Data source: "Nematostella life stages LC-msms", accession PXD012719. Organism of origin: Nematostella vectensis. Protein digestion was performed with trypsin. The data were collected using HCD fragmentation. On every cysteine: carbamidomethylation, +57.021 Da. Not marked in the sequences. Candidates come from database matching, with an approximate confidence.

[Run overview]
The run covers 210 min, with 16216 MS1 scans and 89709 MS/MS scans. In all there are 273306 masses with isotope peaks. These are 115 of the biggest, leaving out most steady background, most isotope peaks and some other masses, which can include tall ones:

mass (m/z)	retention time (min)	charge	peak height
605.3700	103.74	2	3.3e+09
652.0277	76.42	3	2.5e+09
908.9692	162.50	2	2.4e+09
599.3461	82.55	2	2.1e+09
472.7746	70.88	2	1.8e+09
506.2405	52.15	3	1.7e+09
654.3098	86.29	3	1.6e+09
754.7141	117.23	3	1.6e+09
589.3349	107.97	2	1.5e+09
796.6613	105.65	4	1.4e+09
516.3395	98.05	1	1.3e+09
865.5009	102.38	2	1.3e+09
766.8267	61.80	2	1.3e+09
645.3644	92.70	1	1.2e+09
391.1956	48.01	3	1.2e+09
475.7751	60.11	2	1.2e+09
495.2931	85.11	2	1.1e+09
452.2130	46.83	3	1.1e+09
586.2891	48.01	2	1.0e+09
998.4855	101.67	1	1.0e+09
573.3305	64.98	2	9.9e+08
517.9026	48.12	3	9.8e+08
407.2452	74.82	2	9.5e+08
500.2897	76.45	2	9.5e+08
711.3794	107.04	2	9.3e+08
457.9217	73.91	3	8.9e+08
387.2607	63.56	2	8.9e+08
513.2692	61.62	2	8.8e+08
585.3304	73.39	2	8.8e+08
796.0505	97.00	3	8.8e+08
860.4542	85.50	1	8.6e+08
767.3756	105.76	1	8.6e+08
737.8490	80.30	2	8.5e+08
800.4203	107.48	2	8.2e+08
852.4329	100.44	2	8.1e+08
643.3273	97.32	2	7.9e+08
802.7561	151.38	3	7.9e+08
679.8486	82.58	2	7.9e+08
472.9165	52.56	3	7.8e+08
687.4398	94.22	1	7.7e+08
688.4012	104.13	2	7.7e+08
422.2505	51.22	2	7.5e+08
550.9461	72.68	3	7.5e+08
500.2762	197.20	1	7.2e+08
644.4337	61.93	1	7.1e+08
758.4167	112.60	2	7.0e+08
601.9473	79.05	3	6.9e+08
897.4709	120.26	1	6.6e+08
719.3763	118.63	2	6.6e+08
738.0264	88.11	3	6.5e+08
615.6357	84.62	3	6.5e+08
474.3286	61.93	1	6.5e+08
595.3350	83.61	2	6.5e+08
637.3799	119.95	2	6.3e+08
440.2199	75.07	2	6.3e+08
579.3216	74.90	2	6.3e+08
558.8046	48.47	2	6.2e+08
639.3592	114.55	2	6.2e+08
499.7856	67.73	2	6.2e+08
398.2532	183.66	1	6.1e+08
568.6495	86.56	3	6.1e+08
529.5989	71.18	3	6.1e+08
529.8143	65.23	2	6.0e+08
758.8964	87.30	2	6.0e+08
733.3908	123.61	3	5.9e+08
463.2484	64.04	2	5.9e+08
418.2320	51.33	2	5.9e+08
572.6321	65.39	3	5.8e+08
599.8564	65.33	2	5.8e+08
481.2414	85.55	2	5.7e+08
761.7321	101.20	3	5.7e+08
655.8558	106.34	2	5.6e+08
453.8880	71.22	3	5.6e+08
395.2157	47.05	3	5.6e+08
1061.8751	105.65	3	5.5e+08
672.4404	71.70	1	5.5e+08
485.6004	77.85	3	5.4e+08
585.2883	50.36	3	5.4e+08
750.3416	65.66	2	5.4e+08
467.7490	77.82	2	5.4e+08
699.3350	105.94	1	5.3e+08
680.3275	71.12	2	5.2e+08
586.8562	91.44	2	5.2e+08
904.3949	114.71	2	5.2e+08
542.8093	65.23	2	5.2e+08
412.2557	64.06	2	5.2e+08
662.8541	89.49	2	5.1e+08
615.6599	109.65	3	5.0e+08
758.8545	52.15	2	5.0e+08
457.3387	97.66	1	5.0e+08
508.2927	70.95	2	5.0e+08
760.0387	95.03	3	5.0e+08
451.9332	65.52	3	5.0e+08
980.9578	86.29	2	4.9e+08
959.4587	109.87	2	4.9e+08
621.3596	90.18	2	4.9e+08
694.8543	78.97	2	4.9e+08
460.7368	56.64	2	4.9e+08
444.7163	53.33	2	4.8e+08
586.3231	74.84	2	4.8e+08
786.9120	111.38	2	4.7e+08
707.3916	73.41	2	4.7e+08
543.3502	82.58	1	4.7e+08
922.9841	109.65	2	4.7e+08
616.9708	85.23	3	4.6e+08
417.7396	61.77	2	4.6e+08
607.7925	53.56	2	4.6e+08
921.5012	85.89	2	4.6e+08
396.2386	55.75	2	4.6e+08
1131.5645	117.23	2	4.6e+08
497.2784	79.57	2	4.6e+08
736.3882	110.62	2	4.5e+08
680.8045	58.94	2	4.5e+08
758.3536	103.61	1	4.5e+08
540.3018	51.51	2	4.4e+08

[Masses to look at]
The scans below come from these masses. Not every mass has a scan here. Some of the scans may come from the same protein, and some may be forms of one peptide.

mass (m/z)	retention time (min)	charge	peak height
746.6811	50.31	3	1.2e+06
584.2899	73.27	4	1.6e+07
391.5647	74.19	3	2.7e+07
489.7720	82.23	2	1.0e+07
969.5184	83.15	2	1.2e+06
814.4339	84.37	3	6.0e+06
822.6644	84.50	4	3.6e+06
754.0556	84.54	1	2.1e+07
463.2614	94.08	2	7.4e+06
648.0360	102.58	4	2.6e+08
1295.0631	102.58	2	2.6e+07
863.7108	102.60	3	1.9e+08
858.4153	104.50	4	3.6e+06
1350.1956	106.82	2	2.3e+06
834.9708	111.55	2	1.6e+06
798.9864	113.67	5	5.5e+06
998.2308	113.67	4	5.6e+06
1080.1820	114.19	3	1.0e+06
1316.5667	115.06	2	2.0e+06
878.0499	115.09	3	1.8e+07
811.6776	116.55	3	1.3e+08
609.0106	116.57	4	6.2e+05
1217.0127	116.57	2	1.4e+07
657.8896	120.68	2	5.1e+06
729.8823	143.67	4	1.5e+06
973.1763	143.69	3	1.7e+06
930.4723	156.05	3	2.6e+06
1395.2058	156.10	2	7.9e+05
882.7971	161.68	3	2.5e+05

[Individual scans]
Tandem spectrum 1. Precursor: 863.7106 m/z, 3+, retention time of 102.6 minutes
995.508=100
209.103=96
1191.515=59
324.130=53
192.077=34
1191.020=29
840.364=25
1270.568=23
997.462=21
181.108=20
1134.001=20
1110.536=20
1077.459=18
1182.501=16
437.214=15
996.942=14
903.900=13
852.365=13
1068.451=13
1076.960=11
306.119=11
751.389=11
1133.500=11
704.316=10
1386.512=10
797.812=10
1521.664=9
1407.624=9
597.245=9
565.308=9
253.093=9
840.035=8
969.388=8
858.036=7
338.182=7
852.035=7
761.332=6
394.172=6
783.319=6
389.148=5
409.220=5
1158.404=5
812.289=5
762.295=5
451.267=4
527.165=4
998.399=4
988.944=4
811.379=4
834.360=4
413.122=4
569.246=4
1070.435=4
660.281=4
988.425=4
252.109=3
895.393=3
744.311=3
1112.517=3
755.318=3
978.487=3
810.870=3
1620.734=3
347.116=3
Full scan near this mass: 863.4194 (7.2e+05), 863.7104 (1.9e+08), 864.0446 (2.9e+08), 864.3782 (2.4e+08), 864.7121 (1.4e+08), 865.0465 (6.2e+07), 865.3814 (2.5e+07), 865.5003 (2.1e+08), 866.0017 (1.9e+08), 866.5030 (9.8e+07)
Candidate: AHDLCWGEVNHCDPFWNLYR
ID confidence: confident
Fragment assignments: 995.508 (y7); 209.103 (b2); 1191.515 (y18++ isotope); 324.130 (b3); 1191.020 (y18++); 1270.568 (y9); 181.108 (a2); 1134.001 (y17++ isotope); 1110.536 (y8); 1077.459 (y16++ isotope); 1182.501 (b10); 437.214 (b4); 996.942 (y15++); 903.900 (y14++); 1068.451 (b9); 1076.960 (y16++); 306.119 (b3-H2O); 751.389 (y5); 1133.500 (y17++); 704.316 (y10++); 797.812 (b13++); 1521.664 (y11); 1407.624 (y10); 597.245 (b5); 565.308 (y4); 253.093 (internal HD); 840.035 (y19+++); 969.388 (b8); 858.036 (p-NH3+++); 338.182 (y2); 761.332 (y11++); 783.319 (b6); 389.148 (internal DLC); 409.220 (a4); 451.267 (y3); 527.165 (internal NHCD); 413.122 (internal HCD); 569.246 (a5); 660.281 (b11++); 988.425 (y15-NH3++); 252.109 (internal NH); 895.393 (y14-NH3++); 978.487 (y7-NH3); 810.870 (y12++); 1620.734 (y12); 347.116 (internal CW)

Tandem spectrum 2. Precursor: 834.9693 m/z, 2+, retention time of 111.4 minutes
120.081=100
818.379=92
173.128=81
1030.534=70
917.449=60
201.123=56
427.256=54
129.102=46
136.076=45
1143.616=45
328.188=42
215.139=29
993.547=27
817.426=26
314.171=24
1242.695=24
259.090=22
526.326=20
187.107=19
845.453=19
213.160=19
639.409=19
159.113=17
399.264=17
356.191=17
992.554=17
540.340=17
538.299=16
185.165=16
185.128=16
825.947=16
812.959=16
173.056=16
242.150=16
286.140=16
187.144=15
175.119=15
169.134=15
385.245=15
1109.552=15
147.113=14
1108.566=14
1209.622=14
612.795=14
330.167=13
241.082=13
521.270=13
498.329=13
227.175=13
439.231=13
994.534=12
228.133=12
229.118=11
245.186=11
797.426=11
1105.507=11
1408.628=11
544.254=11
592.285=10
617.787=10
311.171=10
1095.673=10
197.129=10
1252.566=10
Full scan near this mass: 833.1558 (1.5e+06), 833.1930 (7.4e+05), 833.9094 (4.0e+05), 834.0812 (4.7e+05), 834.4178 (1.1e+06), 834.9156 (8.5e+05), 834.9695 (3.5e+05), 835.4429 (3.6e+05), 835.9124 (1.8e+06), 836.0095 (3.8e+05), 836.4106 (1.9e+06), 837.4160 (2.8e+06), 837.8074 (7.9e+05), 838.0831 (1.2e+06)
Candidate: LVDVVLIVPETQGMR
ID confidence: confident
Fragment assignments: 818.379 (y7); 1030.534 (y9); 917.449 (y8); 427.256 (b4); 1143.616 (y10); 328.188 (b3); 314.171 (internal VDV); 1242.695 (y11); 526.326 (b5); 213.160 (b2); 639.409 (b6); 399.264 (a4); 185.165 (a2); 175.119 (y1); 498.329 (a5); 592.285 (y5)

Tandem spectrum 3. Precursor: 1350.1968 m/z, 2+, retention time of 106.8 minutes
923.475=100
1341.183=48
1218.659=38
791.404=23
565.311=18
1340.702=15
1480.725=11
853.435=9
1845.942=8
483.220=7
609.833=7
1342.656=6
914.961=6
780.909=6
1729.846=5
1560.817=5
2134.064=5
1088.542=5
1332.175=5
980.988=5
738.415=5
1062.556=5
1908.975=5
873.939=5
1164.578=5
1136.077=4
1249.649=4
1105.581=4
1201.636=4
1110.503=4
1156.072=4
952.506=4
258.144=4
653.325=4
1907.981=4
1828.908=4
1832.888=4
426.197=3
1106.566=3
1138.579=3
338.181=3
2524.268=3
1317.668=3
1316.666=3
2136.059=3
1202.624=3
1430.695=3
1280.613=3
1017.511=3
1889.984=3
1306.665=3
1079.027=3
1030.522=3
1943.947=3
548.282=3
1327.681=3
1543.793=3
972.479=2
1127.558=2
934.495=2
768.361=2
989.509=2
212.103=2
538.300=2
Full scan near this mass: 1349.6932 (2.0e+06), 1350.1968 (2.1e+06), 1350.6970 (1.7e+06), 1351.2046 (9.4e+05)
Candidate: VVHGYAPELSNVVDDFIGRVNELR picked at isotope +1
ID confidence: tentative
Fragment assignments: 1341.183 (p-NH3++); 1218.659 (y10); 1340.702 (p-H2O++); 1480.725 (b14); 853.435 (b8); 1201.636 (y10-NH3); 2524.268 (b23); 1317.668 (y11-NH3 isotope); 1316.666 (y11-NH3)

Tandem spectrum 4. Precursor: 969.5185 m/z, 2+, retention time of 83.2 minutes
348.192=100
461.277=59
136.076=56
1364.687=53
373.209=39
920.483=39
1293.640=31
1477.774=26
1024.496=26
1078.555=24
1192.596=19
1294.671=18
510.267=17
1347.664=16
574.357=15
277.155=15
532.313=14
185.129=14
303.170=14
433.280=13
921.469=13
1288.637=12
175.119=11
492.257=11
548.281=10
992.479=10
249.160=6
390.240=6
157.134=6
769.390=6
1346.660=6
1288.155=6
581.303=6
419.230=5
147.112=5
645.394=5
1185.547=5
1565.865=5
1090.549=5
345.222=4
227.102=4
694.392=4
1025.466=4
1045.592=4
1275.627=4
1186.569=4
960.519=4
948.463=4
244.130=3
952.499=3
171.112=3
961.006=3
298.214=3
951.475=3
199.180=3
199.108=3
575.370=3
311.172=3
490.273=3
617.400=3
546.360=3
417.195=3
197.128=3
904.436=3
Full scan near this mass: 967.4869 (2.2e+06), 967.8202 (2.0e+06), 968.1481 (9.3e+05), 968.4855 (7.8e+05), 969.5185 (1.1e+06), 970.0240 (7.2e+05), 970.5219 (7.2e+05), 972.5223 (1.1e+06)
Candidate: ALYLIATNGTPELAHPEK
ID confidence: confident
Fragment assignments: 348.192 (b3); 461.277 (b4); 136.076 (Y immonium); 1364.687 (y13); 373.209 (y3); 920.483 (y8); 1293.640 (y12); 1477.774 (y14); 1078.555 (y10); 1192.596 (y11); 510.267 (y4); 1347.664 (y13-NH3); 574.357 (b5); 277.155 (internal LY); 185.129 (b2); 433.280 (a4); 492.257 (y4-H2O); 548.281 (internal PELAH); 249.160 (internal LY-CO); 390.240 (internal LYL); 157.134 (a2); 1346.660 (y13-H2O); 581.303 (y5); 147.112 (y1); 645.394 (b6); 227.102 (internal PE); 694.392 (y6); 1275.627 (y12-H2O); 960.519 (p-H2O++); 171.112 (internal TP-CO); 961.006 (p-NH3++); 298.214 (internal LIA); 199.108 (internal TP); 617.400 (a6)

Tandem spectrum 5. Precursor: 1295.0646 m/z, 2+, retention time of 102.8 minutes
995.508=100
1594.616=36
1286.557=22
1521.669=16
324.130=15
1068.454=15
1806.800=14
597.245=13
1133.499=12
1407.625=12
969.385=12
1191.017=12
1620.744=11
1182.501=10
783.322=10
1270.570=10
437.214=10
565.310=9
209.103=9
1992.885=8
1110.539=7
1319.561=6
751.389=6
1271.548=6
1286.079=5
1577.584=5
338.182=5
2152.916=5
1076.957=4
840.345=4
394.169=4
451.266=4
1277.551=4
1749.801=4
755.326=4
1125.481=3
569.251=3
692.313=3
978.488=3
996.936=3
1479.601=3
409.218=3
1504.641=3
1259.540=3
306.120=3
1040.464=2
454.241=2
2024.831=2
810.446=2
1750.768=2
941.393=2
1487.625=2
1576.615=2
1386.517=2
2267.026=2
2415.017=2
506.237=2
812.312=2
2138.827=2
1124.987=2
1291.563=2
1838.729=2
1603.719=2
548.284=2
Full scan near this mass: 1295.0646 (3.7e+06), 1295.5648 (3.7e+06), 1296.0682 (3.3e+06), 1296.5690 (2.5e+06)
Same neutral mass as scan 1, in a different charge state and at about the same time. Recurring here: scan 1's y9, y10, y11, y12, y15++, y16++, y17++ and y18++.
Candidate: AHDLCWGEVNHCDPFWNLYR
ID confidence: confident
Fragment assignments: 995.508 (y7); 1594.616 (b13); 1286.557 (p-NH3++); 1521.669 (y11); 324.130 (b3); 1068.454 (b9); 1806.800 (y14); 597.245 (b5); 1133.499 (y17++); 1407.625 (y10); 969.385 (b8); 1191.017 (y18++); 1620.744 (y12); 1182.501 (b10); 783.322 (b6); 1270.570 (y9); 437.214 (b4); 565.310 (y4); 209.103 (b2); 1992.885 (y15); 1110.539 (y8); 1319.561 (b11); 751.389 (y5); 1577.584 (b13-NH3); 338.182 (y2); 2152.916 (y16); 1076.957 (y16++); 840.345 (b7); 451.266 (y3); 1749.801 (y13); 755.326 (a6); 1125.481 (y17-NH3++ isotope); 569.251 (a5); 978.488 (y7-NH3); 996.936 (y15++); 1479.601 (b12); 409.218 (a4); 1504.641 (y11-NH3); 1259.540 (y19++); 306.120 (b3-H2O); 1040.464 (a9); 2024.831 (b16); 941.393 (a8); 1576.615 (b13-H2O); 2415.017 (b19); 1124.987 (y17-NH3++); 1291.563 (a11); 1838.729 (b15); 1603.719 (y12-NH3); 548.284 (y4-NH3)

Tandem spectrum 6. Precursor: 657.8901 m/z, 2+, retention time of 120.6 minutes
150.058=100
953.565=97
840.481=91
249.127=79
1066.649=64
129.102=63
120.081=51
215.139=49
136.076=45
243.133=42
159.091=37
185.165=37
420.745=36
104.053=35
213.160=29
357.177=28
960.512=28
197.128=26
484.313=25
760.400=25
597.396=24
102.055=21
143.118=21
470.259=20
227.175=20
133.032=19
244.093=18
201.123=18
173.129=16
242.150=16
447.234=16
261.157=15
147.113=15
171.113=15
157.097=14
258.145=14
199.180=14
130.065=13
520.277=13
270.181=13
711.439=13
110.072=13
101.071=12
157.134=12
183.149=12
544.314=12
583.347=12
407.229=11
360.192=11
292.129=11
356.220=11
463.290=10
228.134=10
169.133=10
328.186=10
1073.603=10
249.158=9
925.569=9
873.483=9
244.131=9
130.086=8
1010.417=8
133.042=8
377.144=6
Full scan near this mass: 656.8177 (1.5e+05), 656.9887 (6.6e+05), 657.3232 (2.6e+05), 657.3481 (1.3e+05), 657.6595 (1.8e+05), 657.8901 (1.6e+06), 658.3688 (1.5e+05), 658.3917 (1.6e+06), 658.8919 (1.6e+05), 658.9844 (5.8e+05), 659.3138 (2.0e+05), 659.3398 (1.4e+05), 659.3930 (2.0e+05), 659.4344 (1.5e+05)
Candidate: KELIINEILVM
ID confidence: confident
Fragment assignments: 150.058 (y1); 953.565 (b8); 840.481 (b7); 249.127 (y2); 1066.649 (b9); 420.745 (b7++); 104.053 (M immonium); 357.177 (internal INE); 484.313 (b4); 597.396 (b5); 102.055 (E immonium); 470.259 (internal IINE); 258.145 (b2); 711.439 (b6); 356.220 (b6++); 925.569 (a8)

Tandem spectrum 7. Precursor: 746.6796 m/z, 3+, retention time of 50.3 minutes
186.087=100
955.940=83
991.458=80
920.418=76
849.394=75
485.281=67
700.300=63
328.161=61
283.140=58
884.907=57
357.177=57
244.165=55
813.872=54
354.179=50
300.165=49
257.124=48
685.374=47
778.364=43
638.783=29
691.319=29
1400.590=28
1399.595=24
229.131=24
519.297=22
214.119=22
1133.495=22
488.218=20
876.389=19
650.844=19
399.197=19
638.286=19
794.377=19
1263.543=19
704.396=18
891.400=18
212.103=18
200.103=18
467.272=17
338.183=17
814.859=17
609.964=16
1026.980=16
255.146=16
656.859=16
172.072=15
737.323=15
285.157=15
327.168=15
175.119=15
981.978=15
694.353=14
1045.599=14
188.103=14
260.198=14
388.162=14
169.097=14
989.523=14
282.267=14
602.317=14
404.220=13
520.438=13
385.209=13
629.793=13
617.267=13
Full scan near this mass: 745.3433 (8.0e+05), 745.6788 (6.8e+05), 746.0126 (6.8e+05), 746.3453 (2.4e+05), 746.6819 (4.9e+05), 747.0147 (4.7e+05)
Candidate: GGAAAAAAAAGVHENQAEHSEYR
ID confidence: confident
Fragment assignments: 186.087 (b3); 955.940 (y18++); 991.458 (y19++); 920.418 (y17++); 849.394 (y15++); 700.300 (y11++); 328.161 (b5); 884.907 (y16++); 813.872 (y14++); 300.165 (a5); 257.124 (b4); 691.319 (y5); 1400.590 (y11 isotope); 1399.595 (y11); 229.131 (a4); 214.119 (internal AAA); 1133.495 (y9); 876.389 (y16-NH3++); 399.197 (b6); 891.400 (y7); 200.103 (internal QA); 338.183 (y2); 1026.980 (y20++); 285.157 (internal AAAA); 175.119 (y1)

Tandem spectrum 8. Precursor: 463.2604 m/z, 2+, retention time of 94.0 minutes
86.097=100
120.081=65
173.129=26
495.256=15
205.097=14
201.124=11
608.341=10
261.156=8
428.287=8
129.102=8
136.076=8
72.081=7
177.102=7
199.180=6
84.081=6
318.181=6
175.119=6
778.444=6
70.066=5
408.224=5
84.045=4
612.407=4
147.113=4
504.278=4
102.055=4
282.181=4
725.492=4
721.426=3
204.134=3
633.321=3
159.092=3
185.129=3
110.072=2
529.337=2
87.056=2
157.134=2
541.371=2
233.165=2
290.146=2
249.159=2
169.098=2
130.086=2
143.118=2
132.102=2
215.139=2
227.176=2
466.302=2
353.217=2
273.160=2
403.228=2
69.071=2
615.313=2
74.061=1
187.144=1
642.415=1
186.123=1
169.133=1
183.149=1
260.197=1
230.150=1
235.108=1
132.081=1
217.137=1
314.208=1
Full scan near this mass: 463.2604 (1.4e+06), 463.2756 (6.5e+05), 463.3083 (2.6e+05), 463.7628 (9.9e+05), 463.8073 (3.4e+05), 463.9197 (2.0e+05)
Candidate: FGLISFGGK
ID confidence: confident
Fragment assignments: 86.097 (L/I immonium); 120.081 (F immonium); 173.129 (internal IS-CO); 495.256 (y5); 205.097 (b2); 201.124 (internal IS); 608.341 (y6); 261.156 (y3); 129.102 (y1-H2O); 177.102 (a2); 199.180 (internal LI-CO); 84.081 (K-NH3 immonium); 318.181 (b3); 778.444 (y8); 408.224 (y4); 147.113 (y1); 721.426 (y7); 204.134 (y2); 130.086 (y1-NH3); 227.176 (internal LI); 186.123 (y2-H2O); 235.108 (internal SF); 314.208 (internal LIS)

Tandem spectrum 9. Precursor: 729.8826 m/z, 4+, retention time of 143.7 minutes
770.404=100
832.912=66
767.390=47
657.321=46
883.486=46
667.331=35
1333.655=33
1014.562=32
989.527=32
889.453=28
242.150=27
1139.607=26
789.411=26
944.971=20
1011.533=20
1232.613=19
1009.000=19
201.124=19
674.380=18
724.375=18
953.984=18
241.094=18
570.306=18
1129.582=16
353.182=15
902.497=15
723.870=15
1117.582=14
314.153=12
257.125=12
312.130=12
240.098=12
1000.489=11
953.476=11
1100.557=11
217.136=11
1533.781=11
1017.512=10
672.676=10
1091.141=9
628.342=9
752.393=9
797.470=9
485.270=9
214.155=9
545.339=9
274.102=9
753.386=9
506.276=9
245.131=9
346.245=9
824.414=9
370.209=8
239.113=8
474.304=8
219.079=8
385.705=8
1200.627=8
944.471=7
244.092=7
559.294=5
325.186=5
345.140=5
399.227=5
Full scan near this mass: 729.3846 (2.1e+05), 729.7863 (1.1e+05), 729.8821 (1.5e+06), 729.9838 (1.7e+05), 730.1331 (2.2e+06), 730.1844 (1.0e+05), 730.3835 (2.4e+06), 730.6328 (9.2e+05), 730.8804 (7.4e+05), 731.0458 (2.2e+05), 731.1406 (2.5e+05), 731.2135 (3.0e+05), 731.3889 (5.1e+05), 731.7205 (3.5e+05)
Candidate: KQDIGDILQQIMSITDQSLDEAQAKK
ID confidence: confident
Fragment assignments: 770.404 (b7); 832.912 (y15++); 767.390 (y14++); 657.321 (b6); 883.486 (b8); 667.331 (y12++); 1333.655 (y12); 989.527 (y9); 889.453 (y16++); 242.150 (internal LQ); 1139.607 (b10); 789.411 (y7); 944.971 (y17-NH3++); 1011.533 (b9); 1232.613 (y11); 1009.000 (y18-NH3++); 201.124 (internal SI); 674.380 (y6); 724.375 (y13++ isotope); 953.984 (y17++ isotope); 570.306 (b10++); 902.497 (y8); 723.870 (y13++); 1117.582 (y10); 257.125 (internal QQ); 953.476 (y17++); 1100.557 (y10-NH3); 217.136 (internal IM-CO); 1533.781 (y14); 1017.512 (y18++); 752.393 (b7-H2O); 485.270 (b4); 214.155 (internal LQ-CO); 545.339 (y5); 753.386 (b7-NH3); 506.276 (b9++); 245.131 (internal IM); 346.245 (y3); 370.209 (internal LQQ); 474.304 (y4); 219.079 (internal MS); 385.705 (b7++); 944.471 (y17-H2O++); 244.092 (internal QD); 559.294 (y10++); 345.140 (internal TDQ)

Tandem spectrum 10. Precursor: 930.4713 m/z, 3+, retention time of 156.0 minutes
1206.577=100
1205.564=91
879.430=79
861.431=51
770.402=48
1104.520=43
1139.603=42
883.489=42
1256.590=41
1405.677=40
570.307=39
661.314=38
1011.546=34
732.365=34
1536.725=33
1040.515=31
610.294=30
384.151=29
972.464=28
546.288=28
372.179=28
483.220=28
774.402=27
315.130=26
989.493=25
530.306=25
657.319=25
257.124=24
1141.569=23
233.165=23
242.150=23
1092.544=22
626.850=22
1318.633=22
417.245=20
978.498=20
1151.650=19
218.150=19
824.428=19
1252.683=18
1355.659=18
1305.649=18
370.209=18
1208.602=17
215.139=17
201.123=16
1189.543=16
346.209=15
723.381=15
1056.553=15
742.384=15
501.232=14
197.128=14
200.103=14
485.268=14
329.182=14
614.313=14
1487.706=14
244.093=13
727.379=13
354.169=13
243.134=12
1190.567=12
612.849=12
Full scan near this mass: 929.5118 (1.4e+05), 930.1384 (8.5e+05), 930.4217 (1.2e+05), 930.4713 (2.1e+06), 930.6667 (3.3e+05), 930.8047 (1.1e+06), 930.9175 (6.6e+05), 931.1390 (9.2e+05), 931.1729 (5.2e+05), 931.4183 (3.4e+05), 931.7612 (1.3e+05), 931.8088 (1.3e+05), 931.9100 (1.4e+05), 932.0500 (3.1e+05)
Candidate: KQDIGDILQQIMSITDQSLDEAQAK picked at isotope +1
ID confidence: confident
Fragment assignments: 1206.577 (y11 isotope); 1205.564 (y11); 861.431 (y8); 770.402 (b7); 1104.520 (y10); 1139.603 (b10); 883.489 (b8); 1405.677 (y13); 570.307 (b10++); 661.314 (y6); 1011.546 (b9); 1536.725 (y14); 972.464 (y9-NH3); 546.288 (y5); 774.402 (y7); 989.493 (y9); 657.319 (b6); 257.124 (internal QQ); 242.150 (internal LQ); 626.850 (b11++); 1318.633 (y12); 417.245 (y4); 218.150 (y2); 1252.683 (b11); 370.209 (internal LQQ); 215.139 (internal IT); 201.123 (y2-NH3); 346.209 (y3); 197.128 (internal IT-H2O); 200.103 (internal AQ); 485.268 (b4); 329.182 (y3-NH3); 244.093 (internal QD); 727.379 (b13-NH3++)

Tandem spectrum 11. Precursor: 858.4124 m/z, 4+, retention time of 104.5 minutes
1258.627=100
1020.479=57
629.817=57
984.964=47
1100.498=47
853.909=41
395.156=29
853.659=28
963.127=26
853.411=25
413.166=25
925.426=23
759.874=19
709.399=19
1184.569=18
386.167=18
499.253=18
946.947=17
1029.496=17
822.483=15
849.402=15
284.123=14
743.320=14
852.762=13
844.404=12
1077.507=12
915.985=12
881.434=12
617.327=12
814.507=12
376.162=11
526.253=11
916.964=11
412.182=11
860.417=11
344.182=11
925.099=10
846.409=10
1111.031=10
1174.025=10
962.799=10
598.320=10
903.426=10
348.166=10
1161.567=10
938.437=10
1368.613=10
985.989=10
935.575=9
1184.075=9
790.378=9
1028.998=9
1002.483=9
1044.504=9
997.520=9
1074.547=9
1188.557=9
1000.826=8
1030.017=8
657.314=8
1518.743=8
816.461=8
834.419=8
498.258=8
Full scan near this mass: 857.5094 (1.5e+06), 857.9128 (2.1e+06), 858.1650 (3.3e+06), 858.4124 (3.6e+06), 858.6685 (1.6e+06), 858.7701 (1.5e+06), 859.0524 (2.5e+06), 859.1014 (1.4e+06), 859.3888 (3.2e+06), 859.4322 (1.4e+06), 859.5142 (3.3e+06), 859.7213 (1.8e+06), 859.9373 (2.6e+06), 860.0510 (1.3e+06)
Candidate: QATEILNEYFYSHLSNPYPSEEAKEELAR picked at isotope +2
ID confidence: tentative
Runners-up: QATEILNEYFYSHLSN[+0.9840]PYPSEEAKEELAR picked at isotope +1 (doubtful)
Fragment assignments under the best match: 1258.627 (y11); 1020.479 (y18-NH3++); 629.817 (y11++); 853.909 (p-NH3++++ isotope); 853.659 (p-NH3++++); 963.127 (y24+++ isotope); 853.411 (p-H2O++++); 413.166 (b4-NH3); 925.426 (y23+++ isotope); 759.874 (y13++); 1184.569 (y20++ isotope); 946.947 (b16-H2O++); 1029.496 (y18++ isotope); 284.123 (b3-NH3); 1077.507 (b18-NH3++); 881.434 (b8-H2O); 617.327 (y5); 526.253 (b5-NH3); 916.964 (y16++); 412.182 (b4-H2O); 860.417 (y15++); 344.182 (internal TEI); 925.099 (y23+++); 846.409 (b14-H2O++); 962.799 (y24+++); 1161.567 (y10); 1184.075 (y20++); 1028.998 (y18++); 1044.504 (b9-H2O); 1074.547 (y9); 657.314 (y17+++); 1518.743 (y13); 816.461 (y7)

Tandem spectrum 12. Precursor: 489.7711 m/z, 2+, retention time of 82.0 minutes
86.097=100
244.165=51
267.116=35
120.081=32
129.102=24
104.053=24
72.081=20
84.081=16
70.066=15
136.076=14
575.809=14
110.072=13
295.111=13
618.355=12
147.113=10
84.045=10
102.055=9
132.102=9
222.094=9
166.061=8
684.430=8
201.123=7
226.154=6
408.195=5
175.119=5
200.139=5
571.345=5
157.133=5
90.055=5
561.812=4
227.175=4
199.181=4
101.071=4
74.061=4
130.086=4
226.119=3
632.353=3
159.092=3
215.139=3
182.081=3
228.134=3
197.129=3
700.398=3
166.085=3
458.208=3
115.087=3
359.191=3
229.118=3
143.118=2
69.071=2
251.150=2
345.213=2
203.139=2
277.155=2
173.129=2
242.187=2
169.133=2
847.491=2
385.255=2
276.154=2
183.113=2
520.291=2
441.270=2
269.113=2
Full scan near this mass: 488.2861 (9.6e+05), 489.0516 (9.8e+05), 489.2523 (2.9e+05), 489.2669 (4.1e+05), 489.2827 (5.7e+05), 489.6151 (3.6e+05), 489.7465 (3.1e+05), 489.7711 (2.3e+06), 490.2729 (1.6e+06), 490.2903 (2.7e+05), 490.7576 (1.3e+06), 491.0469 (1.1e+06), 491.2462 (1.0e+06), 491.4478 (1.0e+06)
Candidate: MYLLVDPK
ID confidence: confident
Fragment assignments: 86.097 (L/I immonium); 244.165 (y2); 267.116 (a2); 129.102 (y1-H2O); 104.053 (M immonium); 72.081 (V immonium); 84.081 (K-NH3 immonium); 70.066 (P immonium); 136.076 (Y immonium); 295.111 (b2); 147.113 (y1); 684.430 (y6); 226.154 (y2-H2O); 408.195 (b3); 571.345 (y5); 227.175 (internal LL); 199.181 (internal LL-CO); 130.086 (y1-NH3); 359.191 (y3); 277.155 (internal YL); 847.491 (y7); 441.270 (internal LLVD)

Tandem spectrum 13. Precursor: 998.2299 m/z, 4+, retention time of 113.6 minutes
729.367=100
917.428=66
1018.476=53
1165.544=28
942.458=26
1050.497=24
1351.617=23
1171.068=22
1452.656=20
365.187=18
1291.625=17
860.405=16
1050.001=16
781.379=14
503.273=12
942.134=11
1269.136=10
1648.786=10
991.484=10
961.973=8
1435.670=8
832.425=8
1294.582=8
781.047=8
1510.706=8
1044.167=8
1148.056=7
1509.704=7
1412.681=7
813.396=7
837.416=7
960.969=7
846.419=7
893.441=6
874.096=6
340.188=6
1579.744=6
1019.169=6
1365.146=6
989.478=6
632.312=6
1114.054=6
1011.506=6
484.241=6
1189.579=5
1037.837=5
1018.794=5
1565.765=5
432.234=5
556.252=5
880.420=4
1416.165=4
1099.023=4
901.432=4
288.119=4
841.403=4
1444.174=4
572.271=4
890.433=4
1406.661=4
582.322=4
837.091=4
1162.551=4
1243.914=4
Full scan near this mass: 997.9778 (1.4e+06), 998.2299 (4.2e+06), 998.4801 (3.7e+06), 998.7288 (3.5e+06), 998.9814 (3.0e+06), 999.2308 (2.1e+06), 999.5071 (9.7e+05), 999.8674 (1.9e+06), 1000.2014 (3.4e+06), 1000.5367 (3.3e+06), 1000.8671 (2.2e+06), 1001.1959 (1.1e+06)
Candidate: NKPEISYPTQFEHTIHVGFDPVTGEFTGMPEAWAR picked at isotope +1
ID confidence: confident
Fragment assignments: 729.367 (y6); 917.428 (y8); 1018.476 (y9); 1165.544 (y10); 1351.617 (y12); 1171.068 (b20++); 1452.656 (y13); 365.187 (y6++); 860.405 (y7); 781.379 (b20+++ isotope); 503.273 (y4); 1269.136 (b22++); 1648.786 (y15); 961.973 (b16++); 832.425 (b7); 1294.582 (y11); 781.047 (b20+++); 1412.681 (b25++); 813.396 (b21+++); 846.419 (b22+++); 893.441 (b15++); 340.188 (internal PEI); 632.312 (y5); 1011.506 (b17++); 484.241 (internal PVTGE); 432.234 (y3); 1416.165 (y25++); 288.119 (internal TGE); 582.322 (b5); 1162.551 (b20-NH3++)

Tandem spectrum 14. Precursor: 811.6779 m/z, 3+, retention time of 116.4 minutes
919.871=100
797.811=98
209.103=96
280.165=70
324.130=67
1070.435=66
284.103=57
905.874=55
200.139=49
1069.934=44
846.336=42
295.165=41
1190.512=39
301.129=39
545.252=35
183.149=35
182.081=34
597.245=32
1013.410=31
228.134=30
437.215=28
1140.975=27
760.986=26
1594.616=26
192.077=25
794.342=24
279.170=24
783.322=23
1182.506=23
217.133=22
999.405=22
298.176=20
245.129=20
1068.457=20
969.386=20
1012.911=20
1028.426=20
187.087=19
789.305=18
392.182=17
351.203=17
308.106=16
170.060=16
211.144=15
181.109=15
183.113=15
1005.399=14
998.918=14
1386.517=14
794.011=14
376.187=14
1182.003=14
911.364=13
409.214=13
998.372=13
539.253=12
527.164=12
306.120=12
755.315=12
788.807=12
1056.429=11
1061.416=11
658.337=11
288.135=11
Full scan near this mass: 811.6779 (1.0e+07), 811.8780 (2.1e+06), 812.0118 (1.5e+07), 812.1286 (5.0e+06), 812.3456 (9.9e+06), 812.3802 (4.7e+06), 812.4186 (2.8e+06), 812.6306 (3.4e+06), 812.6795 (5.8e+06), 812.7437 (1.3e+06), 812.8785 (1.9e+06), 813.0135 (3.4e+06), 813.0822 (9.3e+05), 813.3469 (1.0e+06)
Compared with scan 1, this peptide measures about 156.10 Da lighter. Shared peaks include scan 1's b3, b4, b5, b6, b8, b9, b10 and b13++. Moved by the same mass, divided by the ion's charge: that scan's y2 to 182.081 (y1 here), y3 to 295.165 (y2 here), y16++ to 998.918 (y15++ here).
Candidate: AHDLCWGEVNHCDPFWNLY
ID confidence: confident
Fragment assignments: 919.871 (b15++); 797.811 (b13++); 209.103 (b2); 324.130 (b3); 1070.435 (b17++ isotope); 200.139 (internal NL-CO); 1069.934 (b17++); 846.336 (b14++); 295.165 (y2); 301.129 (internal WN); 545.252 (internal PFWN); 182.081 (y1); 597.245 (b5); 1013.410 (b16++ isotope); 228.134 (internal NL); 437.215 (b4); 1594.616 (b13); 783.322 (b6); 1182.506 (b10); 217.133 (internal PF-CO); 245.129 (internal PF); 1068.457 (b9); 969.386 (b8); 1012.911 (b16++); 789.305 (b13-NH3++); 392.182 (y3-NH3); 181.109 (a2); 998.918 (y15++); 911.364 (b15-NH3++); 527.164 (internal NHCD); 306.120 (b3-H2O); 788.807 (b13-H2O++); 1061.416 (b17-NH3++); 658.337 (internal PFWNL)

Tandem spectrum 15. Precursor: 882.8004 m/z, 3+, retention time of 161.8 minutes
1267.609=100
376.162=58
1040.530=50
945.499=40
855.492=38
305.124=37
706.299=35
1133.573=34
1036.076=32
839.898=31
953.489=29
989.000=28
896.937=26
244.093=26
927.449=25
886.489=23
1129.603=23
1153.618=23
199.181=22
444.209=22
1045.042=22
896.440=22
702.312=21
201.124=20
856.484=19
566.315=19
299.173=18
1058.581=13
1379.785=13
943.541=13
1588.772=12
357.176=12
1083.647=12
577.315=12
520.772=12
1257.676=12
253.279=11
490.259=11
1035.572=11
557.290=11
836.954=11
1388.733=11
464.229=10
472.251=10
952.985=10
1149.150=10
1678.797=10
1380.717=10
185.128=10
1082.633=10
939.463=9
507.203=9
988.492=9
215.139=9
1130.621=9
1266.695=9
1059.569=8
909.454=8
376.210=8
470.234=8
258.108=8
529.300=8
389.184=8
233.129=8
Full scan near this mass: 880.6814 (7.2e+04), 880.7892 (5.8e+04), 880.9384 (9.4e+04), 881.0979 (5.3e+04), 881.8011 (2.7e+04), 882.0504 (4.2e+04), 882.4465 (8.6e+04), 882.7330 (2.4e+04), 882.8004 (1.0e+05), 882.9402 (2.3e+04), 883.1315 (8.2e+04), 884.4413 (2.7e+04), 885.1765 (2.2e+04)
Candidate: SRLDPDSVGIILLPNFLDDFFPR
ID confidence: fairly confident
Fragment assignments: 1267.609 (y10); 1040.530 (b10); 927.449 (b9); 1153.618 (b11); 702.312 (internal PNFLDD); 566.315 (y4); 1379.785 (b13); 577.315 (b11++); 520.772 (b10++); 464.229 (b9++); 472.251 (b4); 1266.695 (b12); 909.454 (y7)

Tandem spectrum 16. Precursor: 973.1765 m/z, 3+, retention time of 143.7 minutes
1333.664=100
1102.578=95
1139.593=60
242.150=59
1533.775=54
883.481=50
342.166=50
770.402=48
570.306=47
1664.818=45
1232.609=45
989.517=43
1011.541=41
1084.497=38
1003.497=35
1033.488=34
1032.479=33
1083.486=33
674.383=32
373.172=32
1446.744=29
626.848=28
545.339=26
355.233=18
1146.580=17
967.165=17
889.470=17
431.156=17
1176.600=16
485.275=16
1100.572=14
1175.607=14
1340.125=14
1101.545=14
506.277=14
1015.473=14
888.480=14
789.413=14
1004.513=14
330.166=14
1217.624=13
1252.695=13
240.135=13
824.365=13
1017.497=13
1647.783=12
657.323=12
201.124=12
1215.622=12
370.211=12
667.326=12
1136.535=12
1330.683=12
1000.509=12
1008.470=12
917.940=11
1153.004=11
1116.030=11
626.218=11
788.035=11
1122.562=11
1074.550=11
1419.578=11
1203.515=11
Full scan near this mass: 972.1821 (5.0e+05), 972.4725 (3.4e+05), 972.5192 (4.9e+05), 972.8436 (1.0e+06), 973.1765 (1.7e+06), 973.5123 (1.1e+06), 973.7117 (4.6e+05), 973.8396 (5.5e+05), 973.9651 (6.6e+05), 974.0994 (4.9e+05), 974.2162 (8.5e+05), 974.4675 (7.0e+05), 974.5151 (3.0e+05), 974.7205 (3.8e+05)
Candidate: KQDIGDILQQIMSITDQSLDEAQAKK picked at isotope +1
ID confidence: confident
Fragment assignments: 1333.664 (y12); 1139.593 (b10); 242.150 (internal LQ); 1533.775 (y14); 883.481 (b8); 770.402 (b7); 570.306 (b10++); 1664.818 (y15); 1232.609 (y11); 989.517 (y9); 1011.541 (b9); 674.383 (y6); 1446.744 (y13); 626.848 (b11++); 545.339 (y5); 355.233 (internal ILQ); 967.165 (p-NH3+++); 889.470 (y16++); 485.275 (b4); 1100.572 (y10-NH3); 506.277 (b9++); 789.413 (y7); 330.166 (internal ITD); 1252.695 (b11); 240.135 (b2-NH3); 1017.497 (y18++); 1647.783 (y15-NH3); 657.323 (b6); 201.124 (internal SI); 370.211 (internal LQQ); 667.326 (y12++); 1330.683 (y24++); 1122.562 (b10-NH3)

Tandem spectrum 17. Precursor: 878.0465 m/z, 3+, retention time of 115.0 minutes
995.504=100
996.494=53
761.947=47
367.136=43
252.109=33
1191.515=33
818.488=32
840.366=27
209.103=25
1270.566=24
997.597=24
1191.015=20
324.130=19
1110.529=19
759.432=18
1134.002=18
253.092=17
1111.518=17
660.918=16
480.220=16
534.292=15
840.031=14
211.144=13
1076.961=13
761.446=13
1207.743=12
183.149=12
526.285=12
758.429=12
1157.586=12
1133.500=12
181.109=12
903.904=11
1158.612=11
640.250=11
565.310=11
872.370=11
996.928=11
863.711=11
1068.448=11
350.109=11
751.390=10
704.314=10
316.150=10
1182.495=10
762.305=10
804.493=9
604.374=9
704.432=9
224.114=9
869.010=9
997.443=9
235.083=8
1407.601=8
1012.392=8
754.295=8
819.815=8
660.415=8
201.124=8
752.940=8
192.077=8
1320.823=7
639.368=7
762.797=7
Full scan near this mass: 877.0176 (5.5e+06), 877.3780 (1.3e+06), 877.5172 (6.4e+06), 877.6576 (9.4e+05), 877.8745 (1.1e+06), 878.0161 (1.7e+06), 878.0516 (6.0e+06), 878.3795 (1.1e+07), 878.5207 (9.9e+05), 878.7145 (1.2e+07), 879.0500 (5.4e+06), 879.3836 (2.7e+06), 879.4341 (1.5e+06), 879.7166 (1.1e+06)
Against scan 5, this peptide measures about 43.00 Da heavier. Recurring here: that scan's y4, y5, y7, y8, y9, y16++, y17++ and y18++. Shifted by that mass: scan 5's b2 to 252.109, b3 to 367.136, b4 to 480.220, b5 to 640.250, b8 to 1012.392.
Candidate: [+43.0058]-AHDLCWGEVNHCDPFWNLYR
ID confidence: fairly confident
Fragment assignments: 995.504 (y7); 367.136 (b3); 252.109 (b2); 1191.515 (y18++ isotope); 840.366 (y19+++ isotope); 1270.566 (y9); 1191.015 (y18++); 1110.529 (y8); 1134.002 (y17++ isotope); 480.220 (b4); 840.031 (y19+++); 1076.961 (y16++); 1133.500 (y17++); 903.904 (y14++); 640.250 (b5); 565.310 (y4); 872.370 (p-NH3+++); 1068.448 (y16-NH3++); 751.390 (y5); 704.314 (y10++); 1182.495 (y18-NH3++); 224.114 (a2); 1012.392 (b8)

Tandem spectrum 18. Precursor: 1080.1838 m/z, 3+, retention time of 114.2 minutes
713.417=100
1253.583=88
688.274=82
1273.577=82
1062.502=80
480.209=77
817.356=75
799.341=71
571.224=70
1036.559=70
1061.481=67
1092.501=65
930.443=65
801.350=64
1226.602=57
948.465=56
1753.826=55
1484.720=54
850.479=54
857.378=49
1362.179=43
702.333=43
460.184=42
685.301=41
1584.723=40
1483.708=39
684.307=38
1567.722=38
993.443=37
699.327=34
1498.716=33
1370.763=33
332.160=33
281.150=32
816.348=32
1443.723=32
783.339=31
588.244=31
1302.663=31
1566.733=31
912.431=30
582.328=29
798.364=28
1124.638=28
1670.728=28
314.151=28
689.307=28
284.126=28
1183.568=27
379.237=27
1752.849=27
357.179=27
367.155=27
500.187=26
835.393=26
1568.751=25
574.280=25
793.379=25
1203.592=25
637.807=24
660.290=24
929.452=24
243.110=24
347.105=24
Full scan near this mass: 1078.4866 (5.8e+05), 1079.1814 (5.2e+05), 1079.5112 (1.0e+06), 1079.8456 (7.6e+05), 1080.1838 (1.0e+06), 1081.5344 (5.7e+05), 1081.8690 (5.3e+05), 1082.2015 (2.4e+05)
Candidate: unidentified

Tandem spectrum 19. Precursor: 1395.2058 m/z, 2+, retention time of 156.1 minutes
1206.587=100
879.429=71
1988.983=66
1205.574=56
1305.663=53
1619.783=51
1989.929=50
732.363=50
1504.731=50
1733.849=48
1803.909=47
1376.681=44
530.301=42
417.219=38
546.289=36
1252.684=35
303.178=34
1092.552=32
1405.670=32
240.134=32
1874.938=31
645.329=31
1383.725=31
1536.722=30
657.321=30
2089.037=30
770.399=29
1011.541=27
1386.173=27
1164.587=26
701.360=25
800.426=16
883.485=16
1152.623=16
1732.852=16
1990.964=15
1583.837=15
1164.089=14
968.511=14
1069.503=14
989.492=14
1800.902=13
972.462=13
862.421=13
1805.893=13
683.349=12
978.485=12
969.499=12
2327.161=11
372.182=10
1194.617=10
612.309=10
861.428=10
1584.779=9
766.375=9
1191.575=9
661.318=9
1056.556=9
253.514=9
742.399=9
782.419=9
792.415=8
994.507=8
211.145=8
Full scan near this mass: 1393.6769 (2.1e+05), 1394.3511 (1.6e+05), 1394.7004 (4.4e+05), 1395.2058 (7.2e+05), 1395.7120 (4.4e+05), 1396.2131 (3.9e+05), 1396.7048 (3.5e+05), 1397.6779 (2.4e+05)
Candidate: KQDIGDILQQIMSITDQSLDEAQAK picked at isotope +1
ID confidence: confident
Fragment assignments: 1206.587 (y11 isotope); 1205.574 (y11); 546.289 (y5); 1252.684 (b11); 1405.670 (y13); 240.134 (b2-NH3); 1383.725 (b12); 1536.722 (y14); 657.321 (b6); 770.399 (b7); 1011.541 (b9); 1386.173 (p-NH3++); 883.485 (b8); 1583.837 (b14); 989.492 (y9); 972.462 (y9-NH3); 372.182 (b3); 861.428 (y8); 661.318 (y6); 792.415 (b14++); 994.507 (b9-NH3)

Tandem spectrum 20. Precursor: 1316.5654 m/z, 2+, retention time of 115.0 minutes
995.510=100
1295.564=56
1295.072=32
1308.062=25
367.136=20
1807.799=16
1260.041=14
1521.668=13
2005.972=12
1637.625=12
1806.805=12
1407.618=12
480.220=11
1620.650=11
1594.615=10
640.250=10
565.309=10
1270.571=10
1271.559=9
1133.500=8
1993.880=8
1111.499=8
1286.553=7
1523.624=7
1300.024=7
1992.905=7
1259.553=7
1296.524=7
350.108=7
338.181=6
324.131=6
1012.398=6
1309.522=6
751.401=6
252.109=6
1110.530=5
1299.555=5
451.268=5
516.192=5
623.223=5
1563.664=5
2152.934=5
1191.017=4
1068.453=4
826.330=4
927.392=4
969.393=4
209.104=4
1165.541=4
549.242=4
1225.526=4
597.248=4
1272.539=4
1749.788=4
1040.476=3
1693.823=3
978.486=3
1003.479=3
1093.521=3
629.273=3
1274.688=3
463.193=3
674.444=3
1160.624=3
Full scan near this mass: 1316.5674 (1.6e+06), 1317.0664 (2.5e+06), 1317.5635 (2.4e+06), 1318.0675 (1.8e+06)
The same neutral mass as scan 17, in a different charge state and at about the same time. The peaks in common include that scan's b5, b8, y4, y7, y8, y9, y17++ and y18++.
Candidate: [+43.0058]-AHDLCWGEVNHCDPFWNLYR
ID confidence: fairly confident
Fragment assignments: 995.510 (y7); 1308.062 (p-NH3++); 367.136 (b3); 1807.799 (y14 isotope); 1521.668 (y11); 1637.625 (b13); 1806.805 (y14); 1407.618 (y10); 480.220 (b4); 640.250 (b5); 565.309 (y4); 1270.571 (y9); 1133.500 (y17++); 1992.905 (y15); 1259.553 (y19++); 338.181 (y2); 1012.398 (b8); 252.109 (b2); 1110.530 (y8); 451.268 (y3); 2152.934 (y16); 1191.017 (y18++); 1068.453 (y16-NH3++); 826.330 (b6); 1749.788 (y13); 978.486 (y7-NH3); 1093.521 (y8-NH3)

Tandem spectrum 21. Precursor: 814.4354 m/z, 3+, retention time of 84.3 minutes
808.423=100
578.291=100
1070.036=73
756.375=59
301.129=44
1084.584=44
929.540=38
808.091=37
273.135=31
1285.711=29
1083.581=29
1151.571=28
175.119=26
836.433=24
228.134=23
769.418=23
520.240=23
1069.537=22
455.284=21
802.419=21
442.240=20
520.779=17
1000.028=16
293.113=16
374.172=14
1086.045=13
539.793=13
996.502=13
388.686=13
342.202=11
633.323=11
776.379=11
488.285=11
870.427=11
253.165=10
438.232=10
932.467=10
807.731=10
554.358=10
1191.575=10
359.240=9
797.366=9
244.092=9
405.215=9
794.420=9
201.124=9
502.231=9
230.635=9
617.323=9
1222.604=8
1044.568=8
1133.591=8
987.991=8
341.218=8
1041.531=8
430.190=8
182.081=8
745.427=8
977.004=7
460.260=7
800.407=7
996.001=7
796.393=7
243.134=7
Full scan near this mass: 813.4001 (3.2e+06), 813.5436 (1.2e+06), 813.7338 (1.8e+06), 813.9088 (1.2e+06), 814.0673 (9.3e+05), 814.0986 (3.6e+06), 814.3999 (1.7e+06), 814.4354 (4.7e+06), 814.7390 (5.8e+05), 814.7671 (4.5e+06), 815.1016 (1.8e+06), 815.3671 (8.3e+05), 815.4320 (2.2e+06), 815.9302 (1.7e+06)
Candidate: unassigned

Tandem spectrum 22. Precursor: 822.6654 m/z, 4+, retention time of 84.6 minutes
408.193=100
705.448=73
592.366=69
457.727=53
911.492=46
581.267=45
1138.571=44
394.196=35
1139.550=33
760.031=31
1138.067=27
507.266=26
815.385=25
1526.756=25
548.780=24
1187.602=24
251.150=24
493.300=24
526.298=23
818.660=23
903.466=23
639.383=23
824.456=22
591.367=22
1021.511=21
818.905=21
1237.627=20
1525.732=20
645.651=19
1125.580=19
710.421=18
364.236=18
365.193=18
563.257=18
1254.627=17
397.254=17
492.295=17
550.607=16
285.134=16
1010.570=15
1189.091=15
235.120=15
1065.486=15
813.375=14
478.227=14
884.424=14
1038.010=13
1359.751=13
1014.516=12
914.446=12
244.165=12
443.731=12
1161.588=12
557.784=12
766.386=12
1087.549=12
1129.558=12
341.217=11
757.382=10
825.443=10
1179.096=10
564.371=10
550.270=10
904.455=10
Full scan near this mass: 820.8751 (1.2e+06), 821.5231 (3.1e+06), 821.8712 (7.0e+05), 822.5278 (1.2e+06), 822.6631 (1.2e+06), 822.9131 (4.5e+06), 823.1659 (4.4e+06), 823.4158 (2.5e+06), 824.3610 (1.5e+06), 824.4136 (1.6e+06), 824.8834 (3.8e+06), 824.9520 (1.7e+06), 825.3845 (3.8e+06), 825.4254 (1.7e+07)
Candidate: GAVHSEPHVVTVNGQHLGDVEDVSNAIEHLK
ID confidence: confident
Fragment assignments: 408.193 (b8++); 457.727 (b9++); 911.492 (y8); 581.267 (b6); 1138.571 (y21++ isotope); 1139.550 (b22++); 760.031 (b22+++); 1138.067 (y21++); 507.266 (b10++); 815.385 (b8); 548.780 (b11-H2O++); 1187.602 (y22++); 251.150 (internal HL); 526.298 (y4); 639.383 (y5); 824.456 (y7); 1525.732 (y14); 645.651 (b19+++); 1125.580 (y10); 710.421 (y6); 365.193 (b4); 563.257 (b6-H2O); 1254.627 (y11); 397.254 (y3); 550.607 (b16+++); 1010.570 (y9); 1189.091 (b23++); 235.120 (internal PH); 1038.010 (y19++); 914.446 (b9); 557.784 (b11++); 1087.549 (y20++); 1129.558 (y21-NH3++); 1179.096 (y22-NH3++)

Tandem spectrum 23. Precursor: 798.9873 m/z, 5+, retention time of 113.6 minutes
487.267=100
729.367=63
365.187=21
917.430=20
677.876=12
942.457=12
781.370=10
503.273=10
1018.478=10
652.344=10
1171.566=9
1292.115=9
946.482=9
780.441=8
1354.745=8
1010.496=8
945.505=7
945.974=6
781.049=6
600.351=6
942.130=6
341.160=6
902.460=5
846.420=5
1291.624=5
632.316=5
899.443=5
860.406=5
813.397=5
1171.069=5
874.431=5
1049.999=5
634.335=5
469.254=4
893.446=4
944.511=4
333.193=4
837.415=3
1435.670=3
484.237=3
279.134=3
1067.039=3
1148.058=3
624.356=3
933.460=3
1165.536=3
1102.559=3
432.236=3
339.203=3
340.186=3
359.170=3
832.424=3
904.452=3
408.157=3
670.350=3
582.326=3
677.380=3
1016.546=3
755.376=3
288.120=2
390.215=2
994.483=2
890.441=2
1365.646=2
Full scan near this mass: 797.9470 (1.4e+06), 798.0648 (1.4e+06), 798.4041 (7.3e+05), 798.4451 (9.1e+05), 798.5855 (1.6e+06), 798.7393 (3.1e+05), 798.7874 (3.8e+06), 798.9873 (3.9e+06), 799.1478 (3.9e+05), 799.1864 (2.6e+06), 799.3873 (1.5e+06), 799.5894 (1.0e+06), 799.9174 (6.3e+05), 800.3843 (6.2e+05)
Candidate: NKPEISYPTQFEHTIHVGFDPVTGEFTGMPEAWAR picked at isotope +2
ID confidence: fairly confident
Fragment assignments: 729.367 (y6); 365.187 (y6++); 917.430 (y8); 942.457 (b25+++ isotope); 503.273 (y4); 1018.478 (y9); 1171.566 (b20++ isotope); 781.049 (b20+++); 942.130 (b25+++); 846.420 (b22+++); 632.316 (y5); 860.406 (y7); 813.397 (b21+++); 1171.069 (b20++); 893.446 (b15++); 484.237 (internal PVTGE); 1165.536 (y10); 432.236 (y3); 340.186 (internal PEI); 832.424 (b7); 582.326 (b5); 288.120 (internal TGE)

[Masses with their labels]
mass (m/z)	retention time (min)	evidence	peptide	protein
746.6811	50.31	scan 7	GGAAAAAAAAGVHENQAEHSEYR	Extradenticle-like protein (Q27W06)
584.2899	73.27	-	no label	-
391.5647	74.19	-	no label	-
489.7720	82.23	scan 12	MYLLVDPK	hydroxyacylglutathione hydrolase (A7RKI7)
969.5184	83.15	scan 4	ALYLIATNGTPELAHPEK	non-specific serine/threonine protein kinase (A7SRJ0)
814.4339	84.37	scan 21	no label	-
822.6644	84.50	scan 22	GAVHSEPHVVTVNGQHLGDVEDVSNAIEHLK	VWFA domain-containing protein (A8DW18)
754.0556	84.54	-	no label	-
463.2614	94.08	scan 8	FGLISFGGK	VWFA domain-containing protein (A8DW18)
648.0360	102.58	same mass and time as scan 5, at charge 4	AHDLCWGEVNHCDPFWNLYR	Phospholipase A2-like central domain-containing protein (A7T773)
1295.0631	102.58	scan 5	AHDLCWGEVNHCDPFWNLYR	Phospholipase A2-like central domain-containing protein (A7T773)
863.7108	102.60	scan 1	AHDLCWGEVNHCDPFWNLYR	Phospholipase A2-like central domain-containing protein (A7T773)
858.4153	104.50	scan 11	QATEILNEYFYSHLSNPYPSEEAKEELAR picked at isotope +2 (uncertain)	Extradenticle-like protein (Q27W06)
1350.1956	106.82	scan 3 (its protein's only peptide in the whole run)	VVHGYAPELSNVVDDFIGRVNELR picked at isotope +1 (uncertain)	Cholesterol side-chain cleavage enzyme, mitochondrial (A7T0U5), if the peptide is right (rests on one peptide)
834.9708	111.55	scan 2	LVDVVLIVPETQGMR	VWFA domain-containing protein (A8DW18)
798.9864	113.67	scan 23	NKPEISYPTQFEHTIHVGFDPVTGEFTGMPEAWAR picked at isotope +2	non-specific serine/threonine protein kinase (A7SRJ0)
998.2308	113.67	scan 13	NKPEISYPTQFEHTIHVGFDPVTGEFTGMPEAWAR picked at isotope +1	non-specific serine/threonine protein kinase (A7SRJ0)
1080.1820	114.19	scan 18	no label	-
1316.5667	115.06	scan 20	[+43.0058]-AHDLCWGEVNHCDPFWNLYR	Phospholipase A2-like central domain-containing protein (A7T773)
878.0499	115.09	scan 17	[+43.0058]-AHDLCWGEVNHCDPFWNLYR	Phospholipase A2-like central domain-containing protein (A7T773)
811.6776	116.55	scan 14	AHDLCWGEVNHCDPFWNLY	Phospholipase A2-like central domain-containing protein (A7T773)
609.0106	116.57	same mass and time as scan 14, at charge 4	AHDLCWGEVNHCDPFWNLY	Phospholipase A2-like central domain-containing protein (A7T773)
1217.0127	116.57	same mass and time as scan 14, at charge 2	AHDLCWGEVNHCDPFWNLY	Phospholipase A2-like central domain-containing protein (A7T773)
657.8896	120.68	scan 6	KELIINEILVM	non-specific serine/threonine protein kinase (A7SRJ0)
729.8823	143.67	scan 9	KQDIGDILQQIMSITDQSLDEAQAKK	Extradenticle-like protein (Q27W06)
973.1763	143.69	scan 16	KQDIGDILQQIMSITDQSLDEAQAKK picked at isotope +1	Extradenticle-like protein (Q27W06)
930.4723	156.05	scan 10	KQDIGDILQQIMSITDQSLDEAQAK picked at isotope +1	Extradenticle-like protein (Q27W06)
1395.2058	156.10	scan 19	KQDIGDILQQIMSITDQSLDEAQAK picked at isotope +1	Extradenticle-like protein (Q27W06)
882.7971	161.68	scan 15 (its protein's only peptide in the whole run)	SRLDPDSVGIILLPNFLDDFFPR	Ubiquitin carboxyl-terminal hydrolase MINDY (A7S1A6) (rests on one peptide)

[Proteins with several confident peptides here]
- Scans 1, 5, 14, 17 and 20: 2 peptides of Phospholipase A2-like central domain-containing protein (NEMVEDRAFT_v1g148607, A7T773). These scans cover residues 42-61 of its 82 residues.
- Scans 2, 8 and 22: 3 peptides of VWFA domain-containing protein (NEMVEDRAFT_v1g225879, A8DW18). These scans cover residues 46-60 and 84-123 of its 219 residues.
- Scans 4, 6, 13 and 23: 3 peptides of non-specific serine/threonine protein kinase (NEMVEDRAFT_v1g216329, A7SRJ0). These scans cover residues 56-90, 265-275 and 428-445 of its 501 residues.
- Scans 7, 9, 10, 11, 16 and 19: 4 peptides of Extradenticle-like protein (Q27W06). These scans cover residues 43-68, 126-148 and 240-268 of its 475 residues.